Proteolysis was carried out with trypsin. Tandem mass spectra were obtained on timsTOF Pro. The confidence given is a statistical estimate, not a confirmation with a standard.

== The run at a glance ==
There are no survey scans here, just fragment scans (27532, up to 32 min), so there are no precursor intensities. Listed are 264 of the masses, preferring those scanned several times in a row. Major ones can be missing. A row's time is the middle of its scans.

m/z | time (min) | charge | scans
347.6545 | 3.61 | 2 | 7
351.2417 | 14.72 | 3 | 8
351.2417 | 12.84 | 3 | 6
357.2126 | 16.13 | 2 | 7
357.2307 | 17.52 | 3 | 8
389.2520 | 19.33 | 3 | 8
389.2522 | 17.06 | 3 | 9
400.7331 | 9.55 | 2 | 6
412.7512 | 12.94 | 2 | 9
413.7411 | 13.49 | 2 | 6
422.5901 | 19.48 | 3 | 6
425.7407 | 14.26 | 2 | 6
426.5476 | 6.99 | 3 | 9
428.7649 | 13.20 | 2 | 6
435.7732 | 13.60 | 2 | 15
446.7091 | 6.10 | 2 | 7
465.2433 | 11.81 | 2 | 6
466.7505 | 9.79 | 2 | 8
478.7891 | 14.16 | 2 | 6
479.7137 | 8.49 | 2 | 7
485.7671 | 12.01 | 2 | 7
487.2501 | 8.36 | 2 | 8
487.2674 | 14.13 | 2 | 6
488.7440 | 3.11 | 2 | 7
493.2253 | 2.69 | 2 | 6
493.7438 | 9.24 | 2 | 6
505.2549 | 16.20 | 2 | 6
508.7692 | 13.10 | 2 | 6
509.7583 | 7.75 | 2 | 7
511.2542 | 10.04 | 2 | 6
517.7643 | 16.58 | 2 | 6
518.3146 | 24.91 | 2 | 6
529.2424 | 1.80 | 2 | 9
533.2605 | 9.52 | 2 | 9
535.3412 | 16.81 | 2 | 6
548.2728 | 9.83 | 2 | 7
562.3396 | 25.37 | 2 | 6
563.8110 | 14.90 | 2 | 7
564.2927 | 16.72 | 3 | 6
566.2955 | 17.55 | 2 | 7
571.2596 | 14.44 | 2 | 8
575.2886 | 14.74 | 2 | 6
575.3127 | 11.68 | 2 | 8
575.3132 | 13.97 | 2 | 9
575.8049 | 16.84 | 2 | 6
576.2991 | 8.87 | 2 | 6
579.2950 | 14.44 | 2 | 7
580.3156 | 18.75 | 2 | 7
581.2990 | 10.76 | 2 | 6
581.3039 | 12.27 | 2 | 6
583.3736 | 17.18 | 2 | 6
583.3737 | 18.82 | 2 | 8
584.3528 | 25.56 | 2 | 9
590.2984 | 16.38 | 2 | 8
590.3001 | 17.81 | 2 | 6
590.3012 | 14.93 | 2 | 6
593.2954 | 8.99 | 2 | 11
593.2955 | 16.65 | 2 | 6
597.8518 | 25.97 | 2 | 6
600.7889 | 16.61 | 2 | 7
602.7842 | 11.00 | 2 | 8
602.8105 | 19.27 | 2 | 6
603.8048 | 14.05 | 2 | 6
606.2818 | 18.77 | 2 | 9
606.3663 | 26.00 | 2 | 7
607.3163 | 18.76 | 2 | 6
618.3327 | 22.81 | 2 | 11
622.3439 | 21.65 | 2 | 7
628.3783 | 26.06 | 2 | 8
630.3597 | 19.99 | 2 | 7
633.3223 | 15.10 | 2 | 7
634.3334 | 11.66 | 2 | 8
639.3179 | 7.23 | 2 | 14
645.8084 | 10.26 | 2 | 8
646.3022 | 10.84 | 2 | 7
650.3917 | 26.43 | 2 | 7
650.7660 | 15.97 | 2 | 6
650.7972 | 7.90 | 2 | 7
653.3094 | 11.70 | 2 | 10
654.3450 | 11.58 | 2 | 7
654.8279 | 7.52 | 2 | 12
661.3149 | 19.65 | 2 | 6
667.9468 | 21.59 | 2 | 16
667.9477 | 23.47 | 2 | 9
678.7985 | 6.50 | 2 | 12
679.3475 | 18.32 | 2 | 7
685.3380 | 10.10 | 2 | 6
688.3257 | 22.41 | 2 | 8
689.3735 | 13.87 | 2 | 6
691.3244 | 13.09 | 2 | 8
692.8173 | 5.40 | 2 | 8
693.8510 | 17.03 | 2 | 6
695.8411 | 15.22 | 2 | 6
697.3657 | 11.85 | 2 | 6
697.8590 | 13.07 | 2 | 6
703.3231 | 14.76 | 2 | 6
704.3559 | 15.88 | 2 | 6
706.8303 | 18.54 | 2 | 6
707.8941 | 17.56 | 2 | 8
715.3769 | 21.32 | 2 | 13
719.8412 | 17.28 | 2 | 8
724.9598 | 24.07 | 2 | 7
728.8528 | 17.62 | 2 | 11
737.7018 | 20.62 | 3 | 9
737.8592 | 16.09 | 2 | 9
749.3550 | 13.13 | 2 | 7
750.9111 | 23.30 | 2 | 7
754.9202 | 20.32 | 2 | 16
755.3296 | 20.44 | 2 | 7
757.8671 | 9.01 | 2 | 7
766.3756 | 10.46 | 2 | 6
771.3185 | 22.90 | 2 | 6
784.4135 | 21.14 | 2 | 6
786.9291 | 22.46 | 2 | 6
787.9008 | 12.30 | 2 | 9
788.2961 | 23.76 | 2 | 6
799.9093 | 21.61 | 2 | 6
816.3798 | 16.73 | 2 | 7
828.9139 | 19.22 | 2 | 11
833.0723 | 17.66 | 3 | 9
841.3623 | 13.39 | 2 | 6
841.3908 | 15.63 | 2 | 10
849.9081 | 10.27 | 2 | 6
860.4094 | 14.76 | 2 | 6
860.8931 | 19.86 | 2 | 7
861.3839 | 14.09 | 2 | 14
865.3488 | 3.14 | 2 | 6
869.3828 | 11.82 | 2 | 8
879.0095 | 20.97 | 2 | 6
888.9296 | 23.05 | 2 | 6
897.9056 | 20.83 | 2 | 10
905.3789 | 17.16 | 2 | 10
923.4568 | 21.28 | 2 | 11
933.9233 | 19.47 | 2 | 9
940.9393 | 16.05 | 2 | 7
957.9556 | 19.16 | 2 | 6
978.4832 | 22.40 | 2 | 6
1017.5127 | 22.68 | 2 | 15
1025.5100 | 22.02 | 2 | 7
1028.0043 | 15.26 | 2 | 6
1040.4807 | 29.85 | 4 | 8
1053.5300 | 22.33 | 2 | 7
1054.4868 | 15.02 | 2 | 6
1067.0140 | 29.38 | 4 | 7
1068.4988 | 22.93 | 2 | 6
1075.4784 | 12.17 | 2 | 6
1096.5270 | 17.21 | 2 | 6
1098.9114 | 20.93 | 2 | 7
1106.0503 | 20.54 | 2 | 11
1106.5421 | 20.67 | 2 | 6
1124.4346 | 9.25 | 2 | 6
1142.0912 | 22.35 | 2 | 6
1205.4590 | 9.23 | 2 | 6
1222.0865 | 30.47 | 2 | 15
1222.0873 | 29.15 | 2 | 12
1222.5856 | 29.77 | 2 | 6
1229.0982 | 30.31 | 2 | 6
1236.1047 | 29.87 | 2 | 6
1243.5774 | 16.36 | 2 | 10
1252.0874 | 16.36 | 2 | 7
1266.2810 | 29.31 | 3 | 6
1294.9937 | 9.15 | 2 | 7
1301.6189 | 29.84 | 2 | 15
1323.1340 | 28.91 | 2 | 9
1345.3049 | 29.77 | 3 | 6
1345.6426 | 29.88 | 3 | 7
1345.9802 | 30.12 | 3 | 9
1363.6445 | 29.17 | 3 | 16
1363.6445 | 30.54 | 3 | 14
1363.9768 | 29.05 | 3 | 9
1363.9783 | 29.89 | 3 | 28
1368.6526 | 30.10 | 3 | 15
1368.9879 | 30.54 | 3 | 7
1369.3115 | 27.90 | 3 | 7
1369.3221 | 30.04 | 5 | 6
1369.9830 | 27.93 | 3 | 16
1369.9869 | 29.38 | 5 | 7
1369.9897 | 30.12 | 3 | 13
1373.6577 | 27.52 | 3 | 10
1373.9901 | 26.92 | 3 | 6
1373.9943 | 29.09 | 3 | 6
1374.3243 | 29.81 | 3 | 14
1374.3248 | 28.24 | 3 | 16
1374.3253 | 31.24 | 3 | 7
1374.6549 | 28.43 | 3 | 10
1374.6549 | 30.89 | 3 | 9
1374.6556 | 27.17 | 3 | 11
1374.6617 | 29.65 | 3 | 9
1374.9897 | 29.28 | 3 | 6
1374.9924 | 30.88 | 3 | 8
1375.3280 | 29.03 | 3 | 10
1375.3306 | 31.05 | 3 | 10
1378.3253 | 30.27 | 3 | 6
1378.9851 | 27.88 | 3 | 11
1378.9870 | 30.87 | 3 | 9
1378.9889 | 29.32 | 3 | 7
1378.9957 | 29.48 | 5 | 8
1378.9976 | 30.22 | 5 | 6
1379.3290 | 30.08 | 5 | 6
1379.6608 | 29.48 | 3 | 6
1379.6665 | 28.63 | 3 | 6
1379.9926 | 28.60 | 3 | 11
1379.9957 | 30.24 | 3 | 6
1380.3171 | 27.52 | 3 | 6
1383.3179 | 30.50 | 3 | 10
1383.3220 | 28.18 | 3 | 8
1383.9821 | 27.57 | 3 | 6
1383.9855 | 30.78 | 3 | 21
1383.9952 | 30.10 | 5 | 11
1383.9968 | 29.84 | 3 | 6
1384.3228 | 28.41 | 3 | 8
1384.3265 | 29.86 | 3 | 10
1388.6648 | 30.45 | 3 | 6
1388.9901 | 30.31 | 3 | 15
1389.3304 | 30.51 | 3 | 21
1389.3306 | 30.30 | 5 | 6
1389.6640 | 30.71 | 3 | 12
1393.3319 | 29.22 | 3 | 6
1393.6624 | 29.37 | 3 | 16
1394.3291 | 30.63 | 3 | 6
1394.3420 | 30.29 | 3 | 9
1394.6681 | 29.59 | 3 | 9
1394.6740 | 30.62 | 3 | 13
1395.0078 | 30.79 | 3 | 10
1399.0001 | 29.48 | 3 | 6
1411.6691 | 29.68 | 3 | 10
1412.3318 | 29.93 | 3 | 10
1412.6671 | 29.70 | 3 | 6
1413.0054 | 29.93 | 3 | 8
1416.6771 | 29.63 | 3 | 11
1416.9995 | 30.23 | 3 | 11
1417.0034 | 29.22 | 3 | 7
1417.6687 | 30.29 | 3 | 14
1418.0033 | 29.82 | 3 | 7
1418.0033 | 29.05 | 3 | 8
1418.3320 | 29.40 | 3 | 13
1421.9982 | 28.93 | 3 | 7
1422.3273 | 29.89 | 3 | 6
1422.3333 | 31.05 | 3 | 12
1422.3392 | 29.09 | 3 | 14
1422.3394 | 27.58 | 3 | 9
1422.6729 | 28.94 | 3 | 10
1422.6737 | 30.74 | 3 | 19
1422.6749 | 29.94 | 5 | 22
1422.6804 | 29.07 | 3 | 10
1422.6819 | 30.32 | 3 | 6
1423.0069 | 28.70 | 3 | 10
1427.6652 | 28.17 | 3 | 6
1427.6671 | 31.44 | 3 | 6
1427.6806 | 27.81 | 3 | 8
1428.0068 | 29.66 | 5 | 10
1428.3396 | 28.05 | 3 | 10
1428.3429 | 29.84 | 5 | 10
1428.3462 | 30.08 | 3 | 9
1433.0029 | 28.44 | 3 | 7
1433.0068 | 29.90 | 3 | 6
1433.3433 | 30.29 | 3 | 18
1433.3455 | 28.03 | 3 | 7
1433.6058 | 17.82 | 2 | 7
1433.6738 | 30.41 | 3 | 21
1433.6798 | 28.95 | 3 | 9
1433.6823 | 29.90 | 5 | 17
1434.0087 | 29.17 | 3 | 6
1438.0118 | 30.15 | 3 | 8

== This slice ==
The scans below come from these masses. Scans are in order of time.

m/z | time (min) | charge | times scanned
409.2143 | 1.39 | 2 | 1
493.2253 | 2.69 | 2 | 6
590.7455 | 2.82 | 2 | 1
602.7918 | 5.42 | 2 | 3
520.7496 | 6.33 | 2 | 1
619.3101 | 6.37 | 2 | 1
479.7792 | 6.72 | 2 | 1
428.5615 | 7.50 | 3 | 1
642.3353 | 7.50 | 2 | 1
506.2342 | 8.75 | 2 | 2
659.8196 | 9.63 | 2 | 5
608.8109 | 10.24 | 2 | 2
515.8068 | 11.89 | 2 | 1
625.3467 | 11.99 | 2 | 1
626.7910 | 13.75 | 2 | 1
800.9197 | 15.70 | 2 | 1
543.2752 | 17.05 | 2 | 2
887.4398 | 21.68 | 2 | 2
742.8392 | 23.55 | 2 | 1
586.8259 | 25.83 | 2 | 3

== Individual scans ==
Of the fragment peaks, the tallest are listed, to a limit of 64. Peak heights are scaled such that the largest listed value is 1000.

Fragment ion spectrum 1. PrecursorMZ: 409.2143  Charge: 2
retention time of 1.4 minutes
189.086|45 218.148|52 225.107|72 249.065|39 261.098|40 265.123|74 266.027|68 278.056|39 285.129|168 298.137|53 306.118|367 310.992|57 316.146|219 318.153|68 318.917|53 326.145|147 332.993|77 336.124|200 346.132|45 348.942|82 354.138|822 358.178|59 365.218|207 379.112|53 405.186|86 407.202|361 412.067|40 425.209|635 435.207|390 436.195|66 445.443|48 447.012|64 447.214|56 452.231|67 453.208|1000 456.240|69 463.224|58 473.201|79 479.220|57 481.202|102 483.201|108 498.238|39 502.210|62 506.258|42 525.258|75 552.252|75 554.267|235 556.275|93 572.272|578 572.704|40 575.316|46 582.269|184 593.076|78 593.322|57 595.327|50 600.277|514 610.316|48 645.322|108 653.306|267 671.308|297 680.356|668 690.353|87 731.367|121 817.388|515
Peak identities: 218.148 -> y2; 298.137 -> int(SEV-H2O); 316.146 -> int(SEV); 326.145 -> a3; 336.124 -> b3-H2O; 354.138 -> b3; 365.218 -> y3; 425.209 -> a4; 453.208 -> b4; 575.316 -> y5-H2O; 582.269 -> b5-H2O; 593.322 -> y5; 600.277 -> b5; 653.306 -> b6-H2O; 671.308 -> b6; 680.356 -> y6
First choice: HSEVFAK (secure, 99%)

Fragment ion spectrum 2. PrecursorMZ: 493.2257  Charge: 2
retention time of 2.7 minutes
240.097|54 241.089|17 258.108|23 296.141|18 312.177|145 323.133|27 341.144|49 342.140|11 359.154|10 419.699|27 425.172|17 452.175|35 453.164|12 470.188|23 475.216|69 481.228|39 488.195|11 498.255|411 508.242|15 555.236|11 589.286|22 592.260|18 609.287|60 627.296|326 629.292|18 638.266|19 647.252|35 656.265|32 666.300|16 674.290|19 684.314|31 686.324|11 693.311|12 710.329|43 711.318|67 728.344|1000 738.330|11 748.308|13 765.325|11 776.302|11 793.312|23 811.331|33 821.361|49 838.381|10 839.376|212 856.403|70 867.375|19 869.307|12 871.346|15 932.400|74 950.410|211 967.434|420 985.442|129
Peak identities: 240.097 -> b2-H2O; 258.108 -> b2; 312.177 -> y2; 341.144 -> b3-H2O; 359.154 -> b3; 419.699 -> y6-H2O²⁺; 470.188 -> b4-H2O; 481.228 -> y3-NH3; 488.195 -> b4; 498.255 -> y3; 609.287 -> y4-H2O; 627.296 -> y4; 656.265 -> b5-H2O; 710.329 -> y5-H2O; 711.318 -> y5-NH3; 728.344 -> y5; 811.331 -> b6; 839.376 -> y6-NH3; 856.403 -> y6; 985.442 -> p
First choice: EQTEWHR (secure, 99%)

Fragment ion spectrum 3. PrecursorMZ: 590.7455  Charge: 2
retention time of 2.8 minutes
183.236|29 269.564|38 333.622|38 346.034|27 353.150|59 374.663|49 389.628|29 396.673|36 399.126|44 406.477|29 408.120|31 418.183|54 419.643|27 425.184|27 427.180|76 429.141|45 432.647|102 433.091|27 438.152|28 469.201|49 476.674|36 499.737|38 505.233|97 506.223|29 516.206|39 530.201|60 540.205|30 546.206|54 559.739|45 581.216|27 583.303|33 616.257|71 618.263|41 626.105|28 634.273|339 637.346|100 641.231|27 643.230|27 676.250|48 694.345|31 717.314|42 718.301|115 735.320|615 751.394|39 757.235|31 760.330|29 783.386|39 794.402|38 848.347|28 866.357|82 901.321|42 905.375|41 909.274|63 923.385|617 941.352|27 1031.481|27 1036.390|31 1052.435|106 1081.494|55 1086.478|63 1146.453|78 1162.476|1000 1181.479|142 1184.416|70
Peak identities: 429.141 -> b4-NH3; 505.233 -> y4; 616.257 -> y5-H2O; 634.273 -> y5; 676.250 -> b6; 717.314 -> y6-H2O; 718.301 -> y6-NH3; 735.320 -> y6; 848.347 -> y7-H2O; 866.357 -> y7; 901.321 -> b8-H2O; 905.375 -> y8-H2O; 923.385 -> y8; 1052.435 -> y9
First choice: QEGMTENESR (secure, 99%)

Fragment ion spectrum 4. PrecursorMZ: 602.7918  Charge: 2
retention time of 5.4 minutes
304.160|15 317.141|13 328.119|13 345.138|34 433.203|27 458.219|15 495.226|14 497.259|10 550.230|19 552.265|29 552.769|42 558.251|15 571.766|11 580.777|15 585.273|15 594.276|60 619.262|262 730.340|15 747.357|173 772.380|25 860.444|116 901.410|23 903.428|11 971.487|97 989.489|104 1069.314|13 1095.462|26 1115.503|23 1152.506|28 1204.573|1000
Peak identities: 304.160 -> y2; 317.141 -> a3; 345.138 -> b3; 433.203 -> y3; 458.219 -> b4; 552.265 -> y9²⁺; 594.276 -> p-NH3²⁺; 619.262 -> y5; 730.340 -> y6-NH3; 747.357 -> y6; 772.380 -> b7; 860.444 -> y7; 901.410 -> b8; 971.487 -> y8-H2O; 989.489 -> y8; 1204.573 -> p
First choice: TNELKADEER (secure, 99%)

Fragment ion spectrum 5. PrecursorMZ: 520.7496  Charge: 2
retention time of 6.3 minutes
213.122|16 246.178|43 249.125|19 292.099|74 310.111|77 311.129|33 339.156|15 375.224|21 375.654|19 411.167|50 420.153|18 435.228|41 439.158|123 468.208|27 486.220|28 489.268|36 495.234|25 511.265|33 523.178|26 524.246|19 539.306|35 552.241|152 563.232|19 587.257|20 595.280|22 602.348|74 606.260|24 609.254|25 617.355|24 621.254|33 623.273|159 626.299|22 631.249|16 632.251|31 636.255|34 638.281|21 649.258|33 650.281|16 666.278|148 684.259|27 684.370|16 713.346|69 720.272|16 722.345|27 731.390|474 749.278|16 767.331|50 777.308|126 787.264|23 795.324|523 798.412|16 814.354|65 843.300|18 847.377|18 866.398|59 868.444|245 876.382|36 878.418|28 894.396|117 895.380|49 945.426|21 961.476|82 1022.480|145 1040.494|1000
Peak identities: 246.178 -> y2; 292.099 -> b3-H2O; 310.111 -> b3; 375.224 -> y3; 439.158 -> b4; 486.220 -> int(ELNE); 489.268 -> y4; 524.246 -> a5; 552.241 -> b5; 602.348 -> y5; 649.258 -> b6-NH3; 666.278 -> b6; 731.390 -> y6; 767.331 -> a7; 777.308 -> b7-H2O; 795.324 -> b7; 866.398 -> a8; 868.444 -> y7; 876.382 -> b8-H2O; 894.396 -> b8; 1040.494 -> p
First choice: GDHELNEVK (secure, 99%)

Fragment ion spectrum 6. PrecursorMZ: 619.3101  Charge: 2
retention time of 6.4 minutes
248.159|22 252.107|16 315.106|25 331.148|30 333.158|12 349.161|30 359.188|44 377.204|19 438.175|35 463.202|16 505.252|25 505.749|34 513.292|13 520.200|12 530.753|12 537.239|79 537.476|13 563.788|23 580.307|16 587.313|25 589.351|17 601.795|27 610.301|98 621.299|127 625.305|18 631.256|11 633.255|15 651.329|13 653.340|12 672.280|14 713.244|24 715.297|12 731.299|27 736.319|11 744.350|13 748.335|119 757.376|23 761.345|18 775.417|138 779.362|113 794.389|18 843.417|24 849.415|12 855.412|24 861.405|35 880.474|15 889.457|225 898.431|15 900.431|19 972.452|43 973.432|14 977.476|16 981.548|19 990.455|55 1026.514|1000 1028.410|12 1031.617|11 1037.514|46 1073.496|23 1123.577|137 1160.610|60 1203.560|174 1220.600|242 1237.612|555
Peak identities: 248.159 -> y2; 252.107 -> b5-NH3²⁺; 331.148 -> b3-H2O; 349.161 -> b3; 359.188 -> y3-H2O; 377.204 -> y3; 463.202 -> b4; 505.252 -> y9-NH3²⁺; 589.351 -> y5; 610.301 -> p-H2O²⁺; 631.256 -> b6-H2O; 731.299 -> b7-NH3; 748.335 -> b7; 775.417 -> y7; 843.417 -> b8-H2O; 861.405 -> b8; 889.457 -> y8; 972.452 -> b9-H2O; 973.432 -> b9-NH3; 990.455 -> b9; 1026.514 -> y9; 1073.496 -> b10-H2O; 1123.577 -> y10; 1237.612 -> p
First choice: NPHNGEVIETK (secure, 99%)

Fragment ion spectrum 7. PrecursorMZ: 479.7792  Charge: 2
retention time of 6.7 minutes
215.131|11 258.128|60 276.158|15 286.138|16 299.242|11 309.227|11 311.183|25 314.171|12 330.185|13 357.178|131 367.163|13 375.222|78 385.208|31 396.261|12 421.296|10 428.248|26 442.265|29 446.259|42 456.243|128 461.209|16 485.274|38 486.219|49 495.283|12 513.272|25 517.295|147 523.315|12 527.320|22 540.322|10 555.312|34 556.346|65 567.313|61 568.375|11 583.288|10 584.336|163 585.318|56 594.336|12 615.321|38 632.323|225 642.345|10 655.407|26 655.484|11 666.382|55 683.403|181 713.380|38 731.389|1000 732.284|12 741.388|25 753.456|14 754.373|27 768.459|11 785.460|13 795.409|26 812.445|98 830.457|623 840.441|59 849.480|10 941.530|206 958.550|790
Peak identities: 286.138 -> int(VDA); 299.242 -> a3; 309.227 -> b3-H2O; 314.171 -> int(VVD); 375.222 -> y3; 385.208 -> int(VVDA); 428.248 -> y4-H2O; 442.265 -> b4; 446.259 -> y4; 517.295 -> y5; 556.346 -> a6; 567.313 -> b6-NH3; 584.336 -> b6; 632.323 -> y6; 655.407 -> a7; 666.382 -> b7-NH3; 683.403 -> b7; 713.380 -> y7-H2O; 731.389 -> y7; 812.445 -> b8; 830.457 -> y8; 958.550 -> p
First choice: KVVDAAVEK (secure, 99%)

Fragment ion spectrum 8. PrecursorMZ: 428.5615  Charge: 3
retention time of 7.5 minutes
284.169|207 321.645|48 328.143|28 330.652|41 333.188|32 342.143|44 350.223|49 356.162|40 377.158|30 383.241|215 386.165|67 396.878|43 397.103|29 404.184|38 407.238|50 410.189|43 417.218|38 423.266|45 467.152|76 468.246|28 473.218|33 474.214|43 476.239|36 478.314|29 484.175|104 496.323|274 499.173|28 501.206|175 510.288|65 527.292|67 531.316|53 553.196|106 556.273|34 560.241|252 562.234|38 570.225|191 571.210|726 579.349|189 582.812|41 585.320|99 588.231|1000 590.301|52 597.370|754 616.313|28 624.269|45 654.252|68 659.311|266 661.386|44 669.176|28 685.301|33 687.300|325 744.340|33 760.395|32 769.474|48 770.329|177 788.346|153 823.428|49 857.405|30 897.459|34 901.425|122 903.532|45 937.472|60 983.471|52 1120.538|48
Peak identities: 284.169 -> y2; 383.241 -> y3; 386.165 -> b7-NH3²⁺; 478.314 -> y4-H2O; 484.175 -> b4-NH3; 496.323 -> y4; 501.206 -> b4; 560.241 -> a5; 570.225 -> b5-H2O; 571.210 -> b5-NH3; 579.349 -> y5-H2O; 585.320 -> y10²⁺; 588.231 -> b5; 597.370 -> y5; 659.311 -> a6; 687.300 -> b6; 770.329 -> b7-H2O; 788.346 -> b7; 901.425 -> b8; 983.471 -> b9-NH3; 1120.538 -> b10-NH3
First choice: NDRDSVTLVHK (secure, 99%)

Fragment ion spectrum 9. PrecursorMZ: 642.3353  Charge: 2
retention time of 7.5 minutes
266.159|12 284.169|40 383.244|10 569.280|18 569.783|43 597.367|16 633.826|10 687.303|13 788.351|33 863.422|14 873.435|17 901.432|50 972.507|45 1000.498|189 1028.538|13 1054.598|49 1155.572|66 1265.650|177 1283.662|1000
The same neutral mass as scan 8, at another charge and at about the same time. Recurring here: that scan's b6, b7, b8, y2, y3 and y5.
Peak identities: 266.159 -> y2-H2O; 284.169 -> y2; 383.244 -> y3; 569.280 -> b10²⁺; 597.367 -> y5; 633.826 -> p-NH3²⁺; 687.303 -> b6; 788.351 -> b7; 873.435 -> a8; 901.432 -> b8; 972.507 -> a9; 1000.498 -> b9; 1054.598 -> y9; 1283.662 -> p
First choice: NDRDSVTLVHK (secure, 99%)

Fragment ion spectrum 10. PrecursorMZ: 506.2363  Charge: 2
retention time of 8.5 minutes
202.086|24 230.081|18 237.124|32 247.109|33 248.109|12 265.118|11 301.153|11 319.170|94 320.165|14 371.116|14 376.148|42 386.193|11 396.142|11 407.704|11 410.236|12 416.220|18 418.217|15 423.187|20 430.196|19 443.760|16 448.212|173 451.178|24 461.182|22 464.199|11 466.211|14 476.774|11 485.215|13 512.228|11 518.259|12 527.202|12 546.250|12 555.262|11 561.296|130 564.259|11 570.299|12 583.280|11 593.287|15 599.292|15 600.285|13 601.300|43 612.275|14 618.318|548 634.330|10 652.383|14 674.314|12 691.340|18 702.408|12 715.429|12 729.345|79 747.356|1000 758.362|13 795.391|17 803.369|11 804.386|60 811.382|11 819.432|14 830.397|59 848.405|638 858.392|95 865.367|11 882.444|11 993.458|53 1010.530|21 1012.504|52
Peak identities: 237.124 -> a2; 247.109 -> b2-H2O; 265.118 -> b2; 301.153 -> y6-NH3²⁺; 319.170 -> y3; 376.148 -> b3-H2O; 423.187 -> a4; 430.196 -> y4-H2O; 448.212 -> y4; 451.178 -> b4; 546.250 -> b5-H2O; 561.296 -> y5; 564.259 -> b5; 601.300 -> y6-NH3; 618.318 -> y6; 729.345 -> y7-H2O; 747.356 -> y7; 830.397 -> y8-H2O; 848.405 -> y8
First choice: YTEGLEGSR (secure, 99%)

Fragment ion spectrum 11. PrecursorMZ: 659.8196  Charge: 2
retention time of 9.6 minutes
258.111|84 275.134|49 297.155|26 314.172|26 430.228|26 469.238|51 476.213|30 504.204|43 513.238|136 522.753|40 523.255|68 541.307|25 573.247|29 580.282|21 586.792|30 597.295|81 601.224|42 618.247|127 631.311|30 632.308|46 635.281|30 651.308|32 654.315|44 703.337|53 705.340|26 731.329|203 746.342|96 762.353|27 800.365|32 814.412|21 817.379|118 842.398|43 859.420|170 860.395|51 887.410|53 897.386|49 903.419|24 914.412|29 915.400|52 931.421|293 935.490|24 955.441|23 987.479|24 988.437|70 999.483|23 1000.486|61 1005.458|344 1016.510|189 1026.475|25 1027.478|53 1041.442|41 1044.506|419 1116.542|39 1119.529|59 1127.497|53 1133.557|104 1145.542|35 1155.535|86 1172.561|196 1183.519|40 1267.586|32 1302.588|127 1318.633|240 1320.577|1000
Peak identities: 258.111 -> y2-NH3; 275.134 -> y2; 297.155 -> b3-NH3; 504.204 -> int(PGEGY); 522.753 -> b10²⁺; 586.792 -> b11²⁺; 597.295 -> b6; 618.247 -> int(PGEGYN); 631.311 -> y11²⁺; 651.308 -> p-NH3²⁺; 654.315 -> b7; 817.379 -> b8; 931.421 -> b9; 988.437 -> y9-NH3; 1005.458 -> y9; 1016.510 -> a10; 1027.478 -> b10-NH3; 1044.506 -> b10; 1133.557 -> y10; 1155.535 -> b11-NH3; 1172.561 -> b11; 1318.633 -> p
First choice: GQKPGEGYNIQQ (secure, 99%)

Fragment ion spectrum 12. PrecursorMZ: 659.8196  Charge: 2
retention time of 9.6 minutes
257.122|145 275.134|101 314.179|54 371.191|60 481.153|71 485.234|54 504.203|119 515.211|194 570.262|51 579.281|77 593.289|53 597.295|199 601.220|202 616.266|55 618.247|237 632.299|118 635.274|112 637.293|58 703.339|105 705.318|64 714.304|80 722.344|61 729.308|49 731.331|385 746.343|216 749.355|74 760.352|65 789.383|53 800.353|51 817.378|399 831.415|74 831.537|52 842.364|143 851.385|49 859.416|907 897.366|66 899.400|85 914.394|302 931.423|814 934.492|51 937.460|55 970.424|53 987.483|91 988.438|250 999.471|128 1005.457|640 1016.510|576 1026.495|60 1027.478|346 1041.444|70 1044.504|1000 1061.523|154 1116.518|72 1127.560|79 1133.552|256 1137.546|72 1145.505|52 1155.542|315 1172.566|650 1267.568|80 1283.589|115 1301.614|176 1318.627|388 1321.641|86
The same precursor as scan 11 and at about the same time. The peaks in common include that scan's b6, b8, b9, b10, b11, y2, y9 and y10.
Peak identities: 257.122 -> y2-H2O; 275.134 -> y2; 314.179 -> b3; 371.191 -> y3-NH3; 485.234 -> y4-NH3; 504.203 -> int(PGEGY); 579.281 -> b6-H2O; 597.295 -> b6; 618.247 -> int(PGEGYN); 637.293 -> b7-NH3; 705.318 -> y6-NH3; 722.344 -> y6; 789.383 -> a8; 800.353 -> b8-NH3; 817.378 -> b8; 851.385 -> y7; 914.394 -> b9-NH3; 931.423 -> b9; 988.438 -> y9-NH3; 1005.457 -> y9; 1016.510 -> a10; 1026.495 -> b10-H2O; 1027.478 -> b10-NH3; 1044.504 -> b10; 1116.518 -> y10-NH3; 1133.552 -> y10; 1155.542 -> b11-NH3; 1172.566 -> b11; 1318.627 -> p
First choice: GQKPGEGYNIQQ (secure, 99%)

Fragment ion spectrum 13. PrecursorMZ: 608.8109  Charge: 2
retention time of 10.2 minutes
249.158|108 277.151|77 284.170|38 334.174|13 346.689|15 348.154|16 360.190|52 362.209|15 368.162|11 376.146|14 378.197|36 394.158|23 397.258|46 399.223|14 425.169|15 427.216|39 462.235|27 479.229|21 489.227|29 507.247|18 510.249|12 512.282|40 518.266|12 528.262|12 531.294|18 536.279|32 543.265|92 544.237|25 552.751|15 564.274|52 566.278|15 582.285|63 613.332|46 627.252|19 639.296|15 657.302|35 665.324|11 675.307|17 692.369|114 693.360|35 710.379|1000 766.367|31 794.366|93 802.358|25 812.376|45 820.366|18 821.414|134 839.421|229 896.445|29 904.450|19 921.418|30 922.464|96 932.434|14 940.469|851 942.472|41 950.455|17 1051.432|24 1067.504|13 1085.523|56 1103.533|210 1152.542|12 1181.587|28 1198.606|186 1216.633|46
Peak identities: 249.158 -> a2; 277.151 -> b2; 284.170 -> y2; 346.689 -> y6-H2O²⁺; 360.190 -> b3-H2O; 376.146 -> int(YTE-H2O); 378.197 -> b3; 394.158 -> int(YTE); 397.258 -> y3; 427.216 -> int(PTDL); 489.227 -> b4-H2O; 507.247 -> b4; 512.282 -> y4; 543.265 -> y9-H2O²⁺; 564.274 -> int(PTDLH); 613.332 -> y5; 692.369 -> y6-H2O; 693.360 -> y6-NH3; 710.379 -> y6; 802.358 -> b7-H2O; 820.366 -> b7; 821.414 -> y7-H2O; 839.421 -> y7; 922.464 -> y8-H2O; 940.469 -> y8; 1085.523 -> y9-H2O; 1103.533 -> y9
First choice: IYTEPTDLHK (secure, 99%)

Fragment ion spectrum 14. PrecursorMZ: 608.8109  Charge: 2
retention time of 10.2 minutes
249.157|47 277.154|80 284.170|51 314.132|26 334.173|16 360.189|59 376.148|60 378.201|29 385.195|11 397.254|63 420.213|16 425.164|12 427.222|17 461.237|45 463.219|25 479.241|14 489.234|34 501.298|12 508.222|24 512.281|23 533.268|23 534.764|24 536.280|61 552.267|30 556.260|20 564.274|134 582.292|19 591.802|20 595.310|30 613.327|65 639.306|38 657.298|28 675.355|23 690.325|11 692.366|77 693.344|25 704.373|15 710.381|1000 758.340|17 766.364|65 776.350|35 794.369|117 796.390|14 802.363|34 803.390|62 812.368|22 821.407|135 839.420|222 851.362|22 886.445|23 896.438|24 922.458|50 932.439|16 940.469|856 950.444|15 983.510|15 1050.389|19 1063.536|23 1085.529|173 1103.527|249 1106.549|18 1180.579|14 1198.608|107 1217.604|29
Same precursor as scan 13 and at about the same time. Shared peaks include that scan's y2, y3, y4, y5, y6, y7, y8 and y9.
Peak identities: 249.157 -> a2; 277.154 -> b2; 284.170 -> y2; 314.132 -> int(PTD); 360.189 -> b3-H2O; 378.201 -> b3; 397.254 -> y3; 420.213 -> y7²⁺; 489.234 -> b4-H2O; 512.281 -> y4; 552.267 -> y9²⁺; 564.274 -> int(PTDLH); 595.310 -> y5-H2O; 613.327 -> y5; 692.366 -> y6-H2O; 710.381 -> y6; 802.363 -> b7-H2O; 821.407 -> y7-H2O; 839.420 -> y7; 922.458 -> y8-H2O; 940.469 -> y8; 1085.529 -> y9-H2O; 1103.527 -> y9
First choice: IYTEPTDLHK (secure, 99%)

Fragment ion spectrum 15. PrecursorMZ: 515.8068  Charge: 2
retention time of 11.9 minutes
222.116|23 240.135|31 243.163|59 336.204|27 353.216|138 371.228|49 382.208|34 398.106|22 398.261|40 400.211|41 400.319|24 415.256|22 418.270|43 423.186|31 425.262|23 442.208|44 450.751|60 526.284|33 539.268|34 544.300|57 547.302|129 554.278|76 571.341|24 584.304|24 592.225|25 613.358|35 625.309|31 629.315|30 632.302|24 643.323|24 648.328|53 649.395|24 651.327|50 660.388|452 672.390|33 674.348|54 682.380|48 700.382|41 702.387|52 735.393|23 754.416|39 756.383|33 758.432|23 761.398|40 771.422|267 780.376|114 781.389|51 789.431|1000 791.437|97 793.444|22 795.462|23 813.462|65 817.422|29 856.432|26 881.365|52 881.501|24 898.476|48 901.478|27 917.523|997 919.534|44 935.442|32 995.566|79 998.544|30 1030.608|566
Peak identities: 353.216 -> b3-H2O; 371.228 -> b3; 418.270 -> y4; 450.751 -> y8-NH3²⁺; 547.302 -> y5; 613.358 -> b5; 660.388 -> y6; 672.390 -> a6; 682.380 -> b6-H2O; 700.382 -> b6; 771.422 -> y7-H2O; 789.431 -> y7; 795.462 -> b7-H2O; 813.462 -> b7; 917.523 -> y8; 1030.608 -> p
First choice: LKELESLAK (secure, 99%)

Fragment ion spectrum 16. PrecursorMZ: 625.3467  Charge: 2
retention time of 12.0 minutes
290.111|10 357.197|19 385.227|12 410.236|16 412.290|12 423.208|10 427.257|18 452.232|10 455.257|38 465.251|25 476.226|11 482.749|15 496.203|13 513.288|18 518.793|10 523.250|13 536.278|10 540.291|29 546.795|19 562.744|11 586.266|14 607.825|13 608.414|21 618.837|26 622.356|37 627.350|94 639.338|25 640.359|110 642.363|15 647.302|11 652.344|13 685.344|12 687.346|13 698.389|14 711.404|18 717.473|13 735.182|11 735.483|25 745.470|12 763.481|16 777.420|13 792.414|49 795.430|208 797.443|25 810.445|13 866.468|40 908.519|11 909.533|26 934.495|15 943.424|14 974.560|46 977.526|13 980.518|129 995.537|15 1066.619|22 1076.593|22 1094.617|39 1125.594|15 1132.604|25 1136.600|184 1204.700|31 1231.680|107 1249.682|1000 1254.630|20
Peak identities: 455.257 -> b5; 540.291 -> y10²⁺; 640.359 -> int(PKEVSV); 698.389 -> y6; 777.420 -> y7-H2O; 792.414 -> b8-NH3; 795.430 -> y7; 866.468 -> y8; 908.519 -> b9; 977.526 -> b10-H2O; 980.518 -> y9; 995.537 -> b10; 1066.619 -> a11; 1076.593 -> b11-H2O; 1094.617 -> b11; 1136.600 -> y11; 1249.682 -> p
First choice: IGVNAPKEVSVH (secure, 99%)

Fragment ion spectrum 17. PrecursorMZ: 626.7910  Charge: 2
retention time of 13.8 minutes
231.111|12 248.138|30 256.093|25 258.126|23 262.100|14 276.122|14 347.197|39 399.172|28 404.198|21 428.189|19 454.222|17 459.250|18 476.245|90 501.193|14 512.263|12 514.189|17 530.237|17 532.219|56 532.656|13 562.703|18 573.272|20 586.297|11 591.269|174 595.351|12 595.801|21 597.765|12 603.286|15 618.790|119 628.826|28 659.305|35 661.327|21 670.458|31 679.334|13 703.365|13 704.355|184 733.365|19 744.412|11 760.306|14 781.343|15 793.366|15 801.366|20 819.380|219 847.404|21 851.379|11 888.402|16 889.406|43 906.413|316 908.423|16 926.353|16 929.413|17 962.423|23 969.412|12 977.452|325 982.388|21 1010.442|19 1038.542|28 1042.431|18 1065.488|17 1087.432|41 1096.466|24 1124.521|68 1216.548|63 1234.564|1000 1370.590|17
Peak identities: 248.138 -> a2; 258.126 -> b2-H2O; 476.245 -> y4; 591.269 -> y5; 704.355 -> y6; 760.306 -> b7-NH3; 801.366 -> y7-H2O; 819.380 -> y7; 888.402 -> y8-H2O; 906.413 -> y8; 977.452 -> y9; 1124.521 -> y10
First choice: QFASDLDEATR (secure, 99%)

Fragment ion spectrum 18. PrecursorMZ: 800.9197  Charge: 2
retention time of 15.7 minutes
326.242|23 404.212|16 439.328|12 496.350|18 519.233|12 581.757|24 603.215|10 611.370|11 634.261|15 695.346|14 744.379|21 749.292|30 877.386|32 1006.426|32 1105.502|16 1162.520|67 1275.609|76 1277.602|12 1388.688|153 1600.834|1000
Peak identities: 326.242 -> b3; 404.212 -> y3; 439.328 -> b4; 496.350 -> b5; 519.233 -> y4; 581.757 -> y10²⁺; 634.261 -> y5; 744.379 -> y13²⁺; 749.292 -> y6; 877.386 -> y7; 1006.426 -> y8; 1105.502 -> y9; 1162.520 -> y10; 1275.609 -> y11; 1388.688 -> y12; 1600.834 -> p
First choice: LVLLGVEKDDDEQK (secure, 99%)

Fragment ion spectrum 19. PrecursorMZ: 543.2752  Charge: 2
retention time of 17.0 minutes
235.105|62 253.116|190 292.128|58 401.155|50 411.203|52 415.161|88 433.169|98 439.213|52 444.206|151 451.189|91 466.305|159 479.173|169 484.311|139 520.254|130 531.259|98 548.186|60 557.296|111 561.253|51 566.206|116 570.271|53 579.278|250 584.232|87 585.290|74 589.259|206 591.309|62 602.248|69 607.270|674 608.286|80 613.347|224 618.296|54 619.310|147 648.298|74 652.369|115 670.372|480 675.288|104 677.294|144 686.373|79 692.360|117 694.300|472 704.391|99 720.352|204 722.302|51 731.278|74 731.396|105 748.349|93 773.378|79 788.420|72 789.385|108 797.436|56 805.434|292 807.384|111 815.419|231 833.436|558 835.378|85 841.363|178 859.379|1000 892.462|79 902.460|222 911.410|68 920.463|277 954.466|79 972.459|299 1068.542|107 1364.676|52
Peak identities: 235.105 -> y2-H2O; 253.116 -> y2; 444.206 -> int(KEEG); 466.305 -> b4-H2O; 479.173 -> int(EEGY); 484.311 -> b4; 584.232 -> y5-H2O; 602.248 -> y5; 613.347 -> b5; 652.369 -> b6-H2O; 670.372 -> b6; 731.278 -> y6; 805.434 -> a7; 815.419 -> b7-H2O; 833.436 -> b7; 841.363 -> y7-H2O; 859.379 -> y7; 902.460 -> b8-H2O; 920.463 -> b8; 954.466 -> y8-H2O; 972.459 -> y8
First choice: LLKEEGYSF (secure, 99%)

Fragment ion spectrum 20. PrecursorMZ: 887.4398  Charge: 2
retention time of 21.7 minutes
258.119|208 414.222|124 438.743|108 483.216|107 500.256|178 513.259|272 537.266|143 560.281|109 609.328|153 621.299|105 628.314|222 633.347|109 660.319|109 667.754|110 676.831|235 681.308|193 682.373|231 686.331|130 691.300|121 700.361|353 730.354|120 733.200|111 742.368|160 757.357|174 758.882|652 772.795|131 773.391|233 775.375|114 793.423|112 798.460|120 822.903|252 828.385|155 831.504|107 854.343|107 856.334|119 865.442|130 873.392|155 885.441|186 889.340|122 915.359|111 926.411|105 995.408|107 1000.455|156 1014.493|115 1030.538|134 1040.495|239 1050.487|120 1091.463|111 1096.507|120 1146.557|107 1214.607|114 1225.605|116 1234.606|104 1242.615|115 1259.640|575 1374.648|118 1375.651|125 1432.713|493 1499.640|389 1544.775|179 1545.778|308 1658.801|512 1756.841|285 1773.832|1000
Peak identities: 483.216 -> b5-NH3; 500.256 -> b5; 700.361 -> b7; 742.368 -> y7; 758.882 -> y14²⁺; 885.441 -> b9; 1000.455 -> y9-NH3; 1014.493 -> b10-H2O; 1146.557 -> b11; 1242.615 -> b12-NH3; 1259.640 -> b12; 1374.648 -> b13; 1375.651 -> b13 iso1; 1544.775 -> b15; 1545.778 -> b15 iso1; 1658.801 -> b16
First choice: AADNKSLGQFNLDGINP (secure, 99%)

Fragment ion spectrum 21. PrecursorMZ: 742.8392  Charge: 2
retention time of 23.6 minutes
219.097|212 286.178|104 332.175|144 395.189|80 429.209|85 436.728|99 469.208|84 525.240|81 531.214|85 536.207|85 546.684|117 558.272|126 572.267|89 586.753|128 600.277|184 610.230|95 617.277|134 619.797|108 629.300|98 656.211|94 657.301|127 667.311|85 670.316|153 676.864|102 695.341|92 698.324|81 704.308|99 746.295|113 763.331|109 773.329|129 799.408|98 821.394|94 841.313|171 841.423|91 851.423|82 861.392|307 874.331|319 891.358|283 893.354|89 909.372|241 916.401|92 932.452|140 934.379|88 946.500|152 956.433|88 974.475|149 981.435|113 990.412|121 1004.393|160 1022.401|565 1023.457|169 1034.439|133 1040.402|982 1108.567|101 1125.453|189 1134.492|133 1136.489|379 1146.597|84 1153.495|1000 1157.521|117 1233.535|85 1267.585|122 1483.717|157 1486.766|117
Peak identities: 219.097 -> y2; 536.207 -> b5-H2O; 600.277 -> int(PNGSMI); 891.358 -> b9-H2O; 909.372 -> b9; 1022.401 -> b10-H2O; 1040.402 -> b10; 1153.495 -> b11
First choice: YEGFGPNGSMIIAE (favoured, 75%)

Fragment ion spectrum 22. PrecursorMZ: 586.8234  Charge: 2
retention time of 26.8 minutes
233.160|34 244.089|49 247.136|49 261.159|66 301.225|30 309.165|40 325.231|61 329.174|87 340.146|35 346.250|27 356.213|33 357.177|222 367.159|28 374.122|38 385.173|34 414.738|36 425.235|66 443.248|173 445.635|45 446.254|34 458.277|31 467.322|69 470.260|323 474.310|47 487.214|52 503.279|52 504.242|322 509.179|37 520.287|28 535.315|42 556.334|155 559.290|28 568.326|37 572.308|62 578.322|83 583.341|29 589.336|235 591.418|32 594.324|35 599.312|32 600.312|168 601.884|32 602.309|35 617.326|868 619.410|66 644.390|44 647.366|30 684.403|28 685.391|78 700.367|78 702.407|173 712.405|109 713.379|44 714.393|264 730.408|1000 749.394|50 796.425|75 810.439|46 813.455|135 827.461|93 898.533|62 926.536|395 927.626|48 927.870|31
Peak identities: 233.160 -> a2; 261.159 -> b2; 357.177 -> int(INE); 425.235 -> y4-H2O; 443.248 -> y4; 470.260 -> int(INEL); 487.214 -> b4-NH3; 504.242 -> b4; 556.334 -> y5; 578.322 -> p-NH3²⁺; 589.336 -> a5; 599.312 -> b5-H2O; 617.326 -> b5; 712.405 -> b6-H2O; 713.379 -> b6-NH3; 730.408 -> b6; 810.439 -> b7-NH3; 827.461 -> b7; 898.533 -> a8; 926.536 -> b8
First choice: FINELLPVID (probable, 90%)

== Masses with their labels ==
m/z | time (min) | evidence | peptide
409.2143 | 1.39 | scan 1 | HSEVFAK
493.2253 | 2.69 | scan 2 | EQTEWHR
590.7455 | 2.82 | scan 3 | QEGMTENESR
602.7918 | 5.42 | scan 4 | TNELKADEER
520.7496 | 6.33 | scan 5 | GDHELNEVK
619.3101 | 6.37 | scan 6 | NPHNGEVIETK
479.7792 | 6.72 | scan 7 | KVVDAAVEK
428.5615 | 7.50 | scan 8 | NDRDSVTLVHK
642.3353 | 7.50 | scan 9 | NDRDSVTLVHK
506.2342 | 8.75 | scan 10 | YTEGLEGSR
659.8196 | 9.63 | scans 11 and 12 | GQKPGEGYNIQQ
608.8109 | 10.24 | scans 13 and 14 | IYTEPTDLHK
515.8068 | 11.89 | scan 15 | LKELESLAK
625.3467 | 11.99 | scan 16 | IGVNAPKEVSVH
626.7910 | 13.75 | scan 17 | QFASDLDEATR
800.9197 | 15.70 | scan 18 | LVLLGVEKDDDEQK
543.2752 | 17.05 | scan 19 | LLKEEGYSF
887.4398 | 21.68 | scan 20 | AADNKSLGQFNLDGINP
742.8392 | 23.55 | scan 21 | YEGFGPNGSMIIAE (uncertain)
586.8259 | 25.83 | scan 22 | FINELLPVID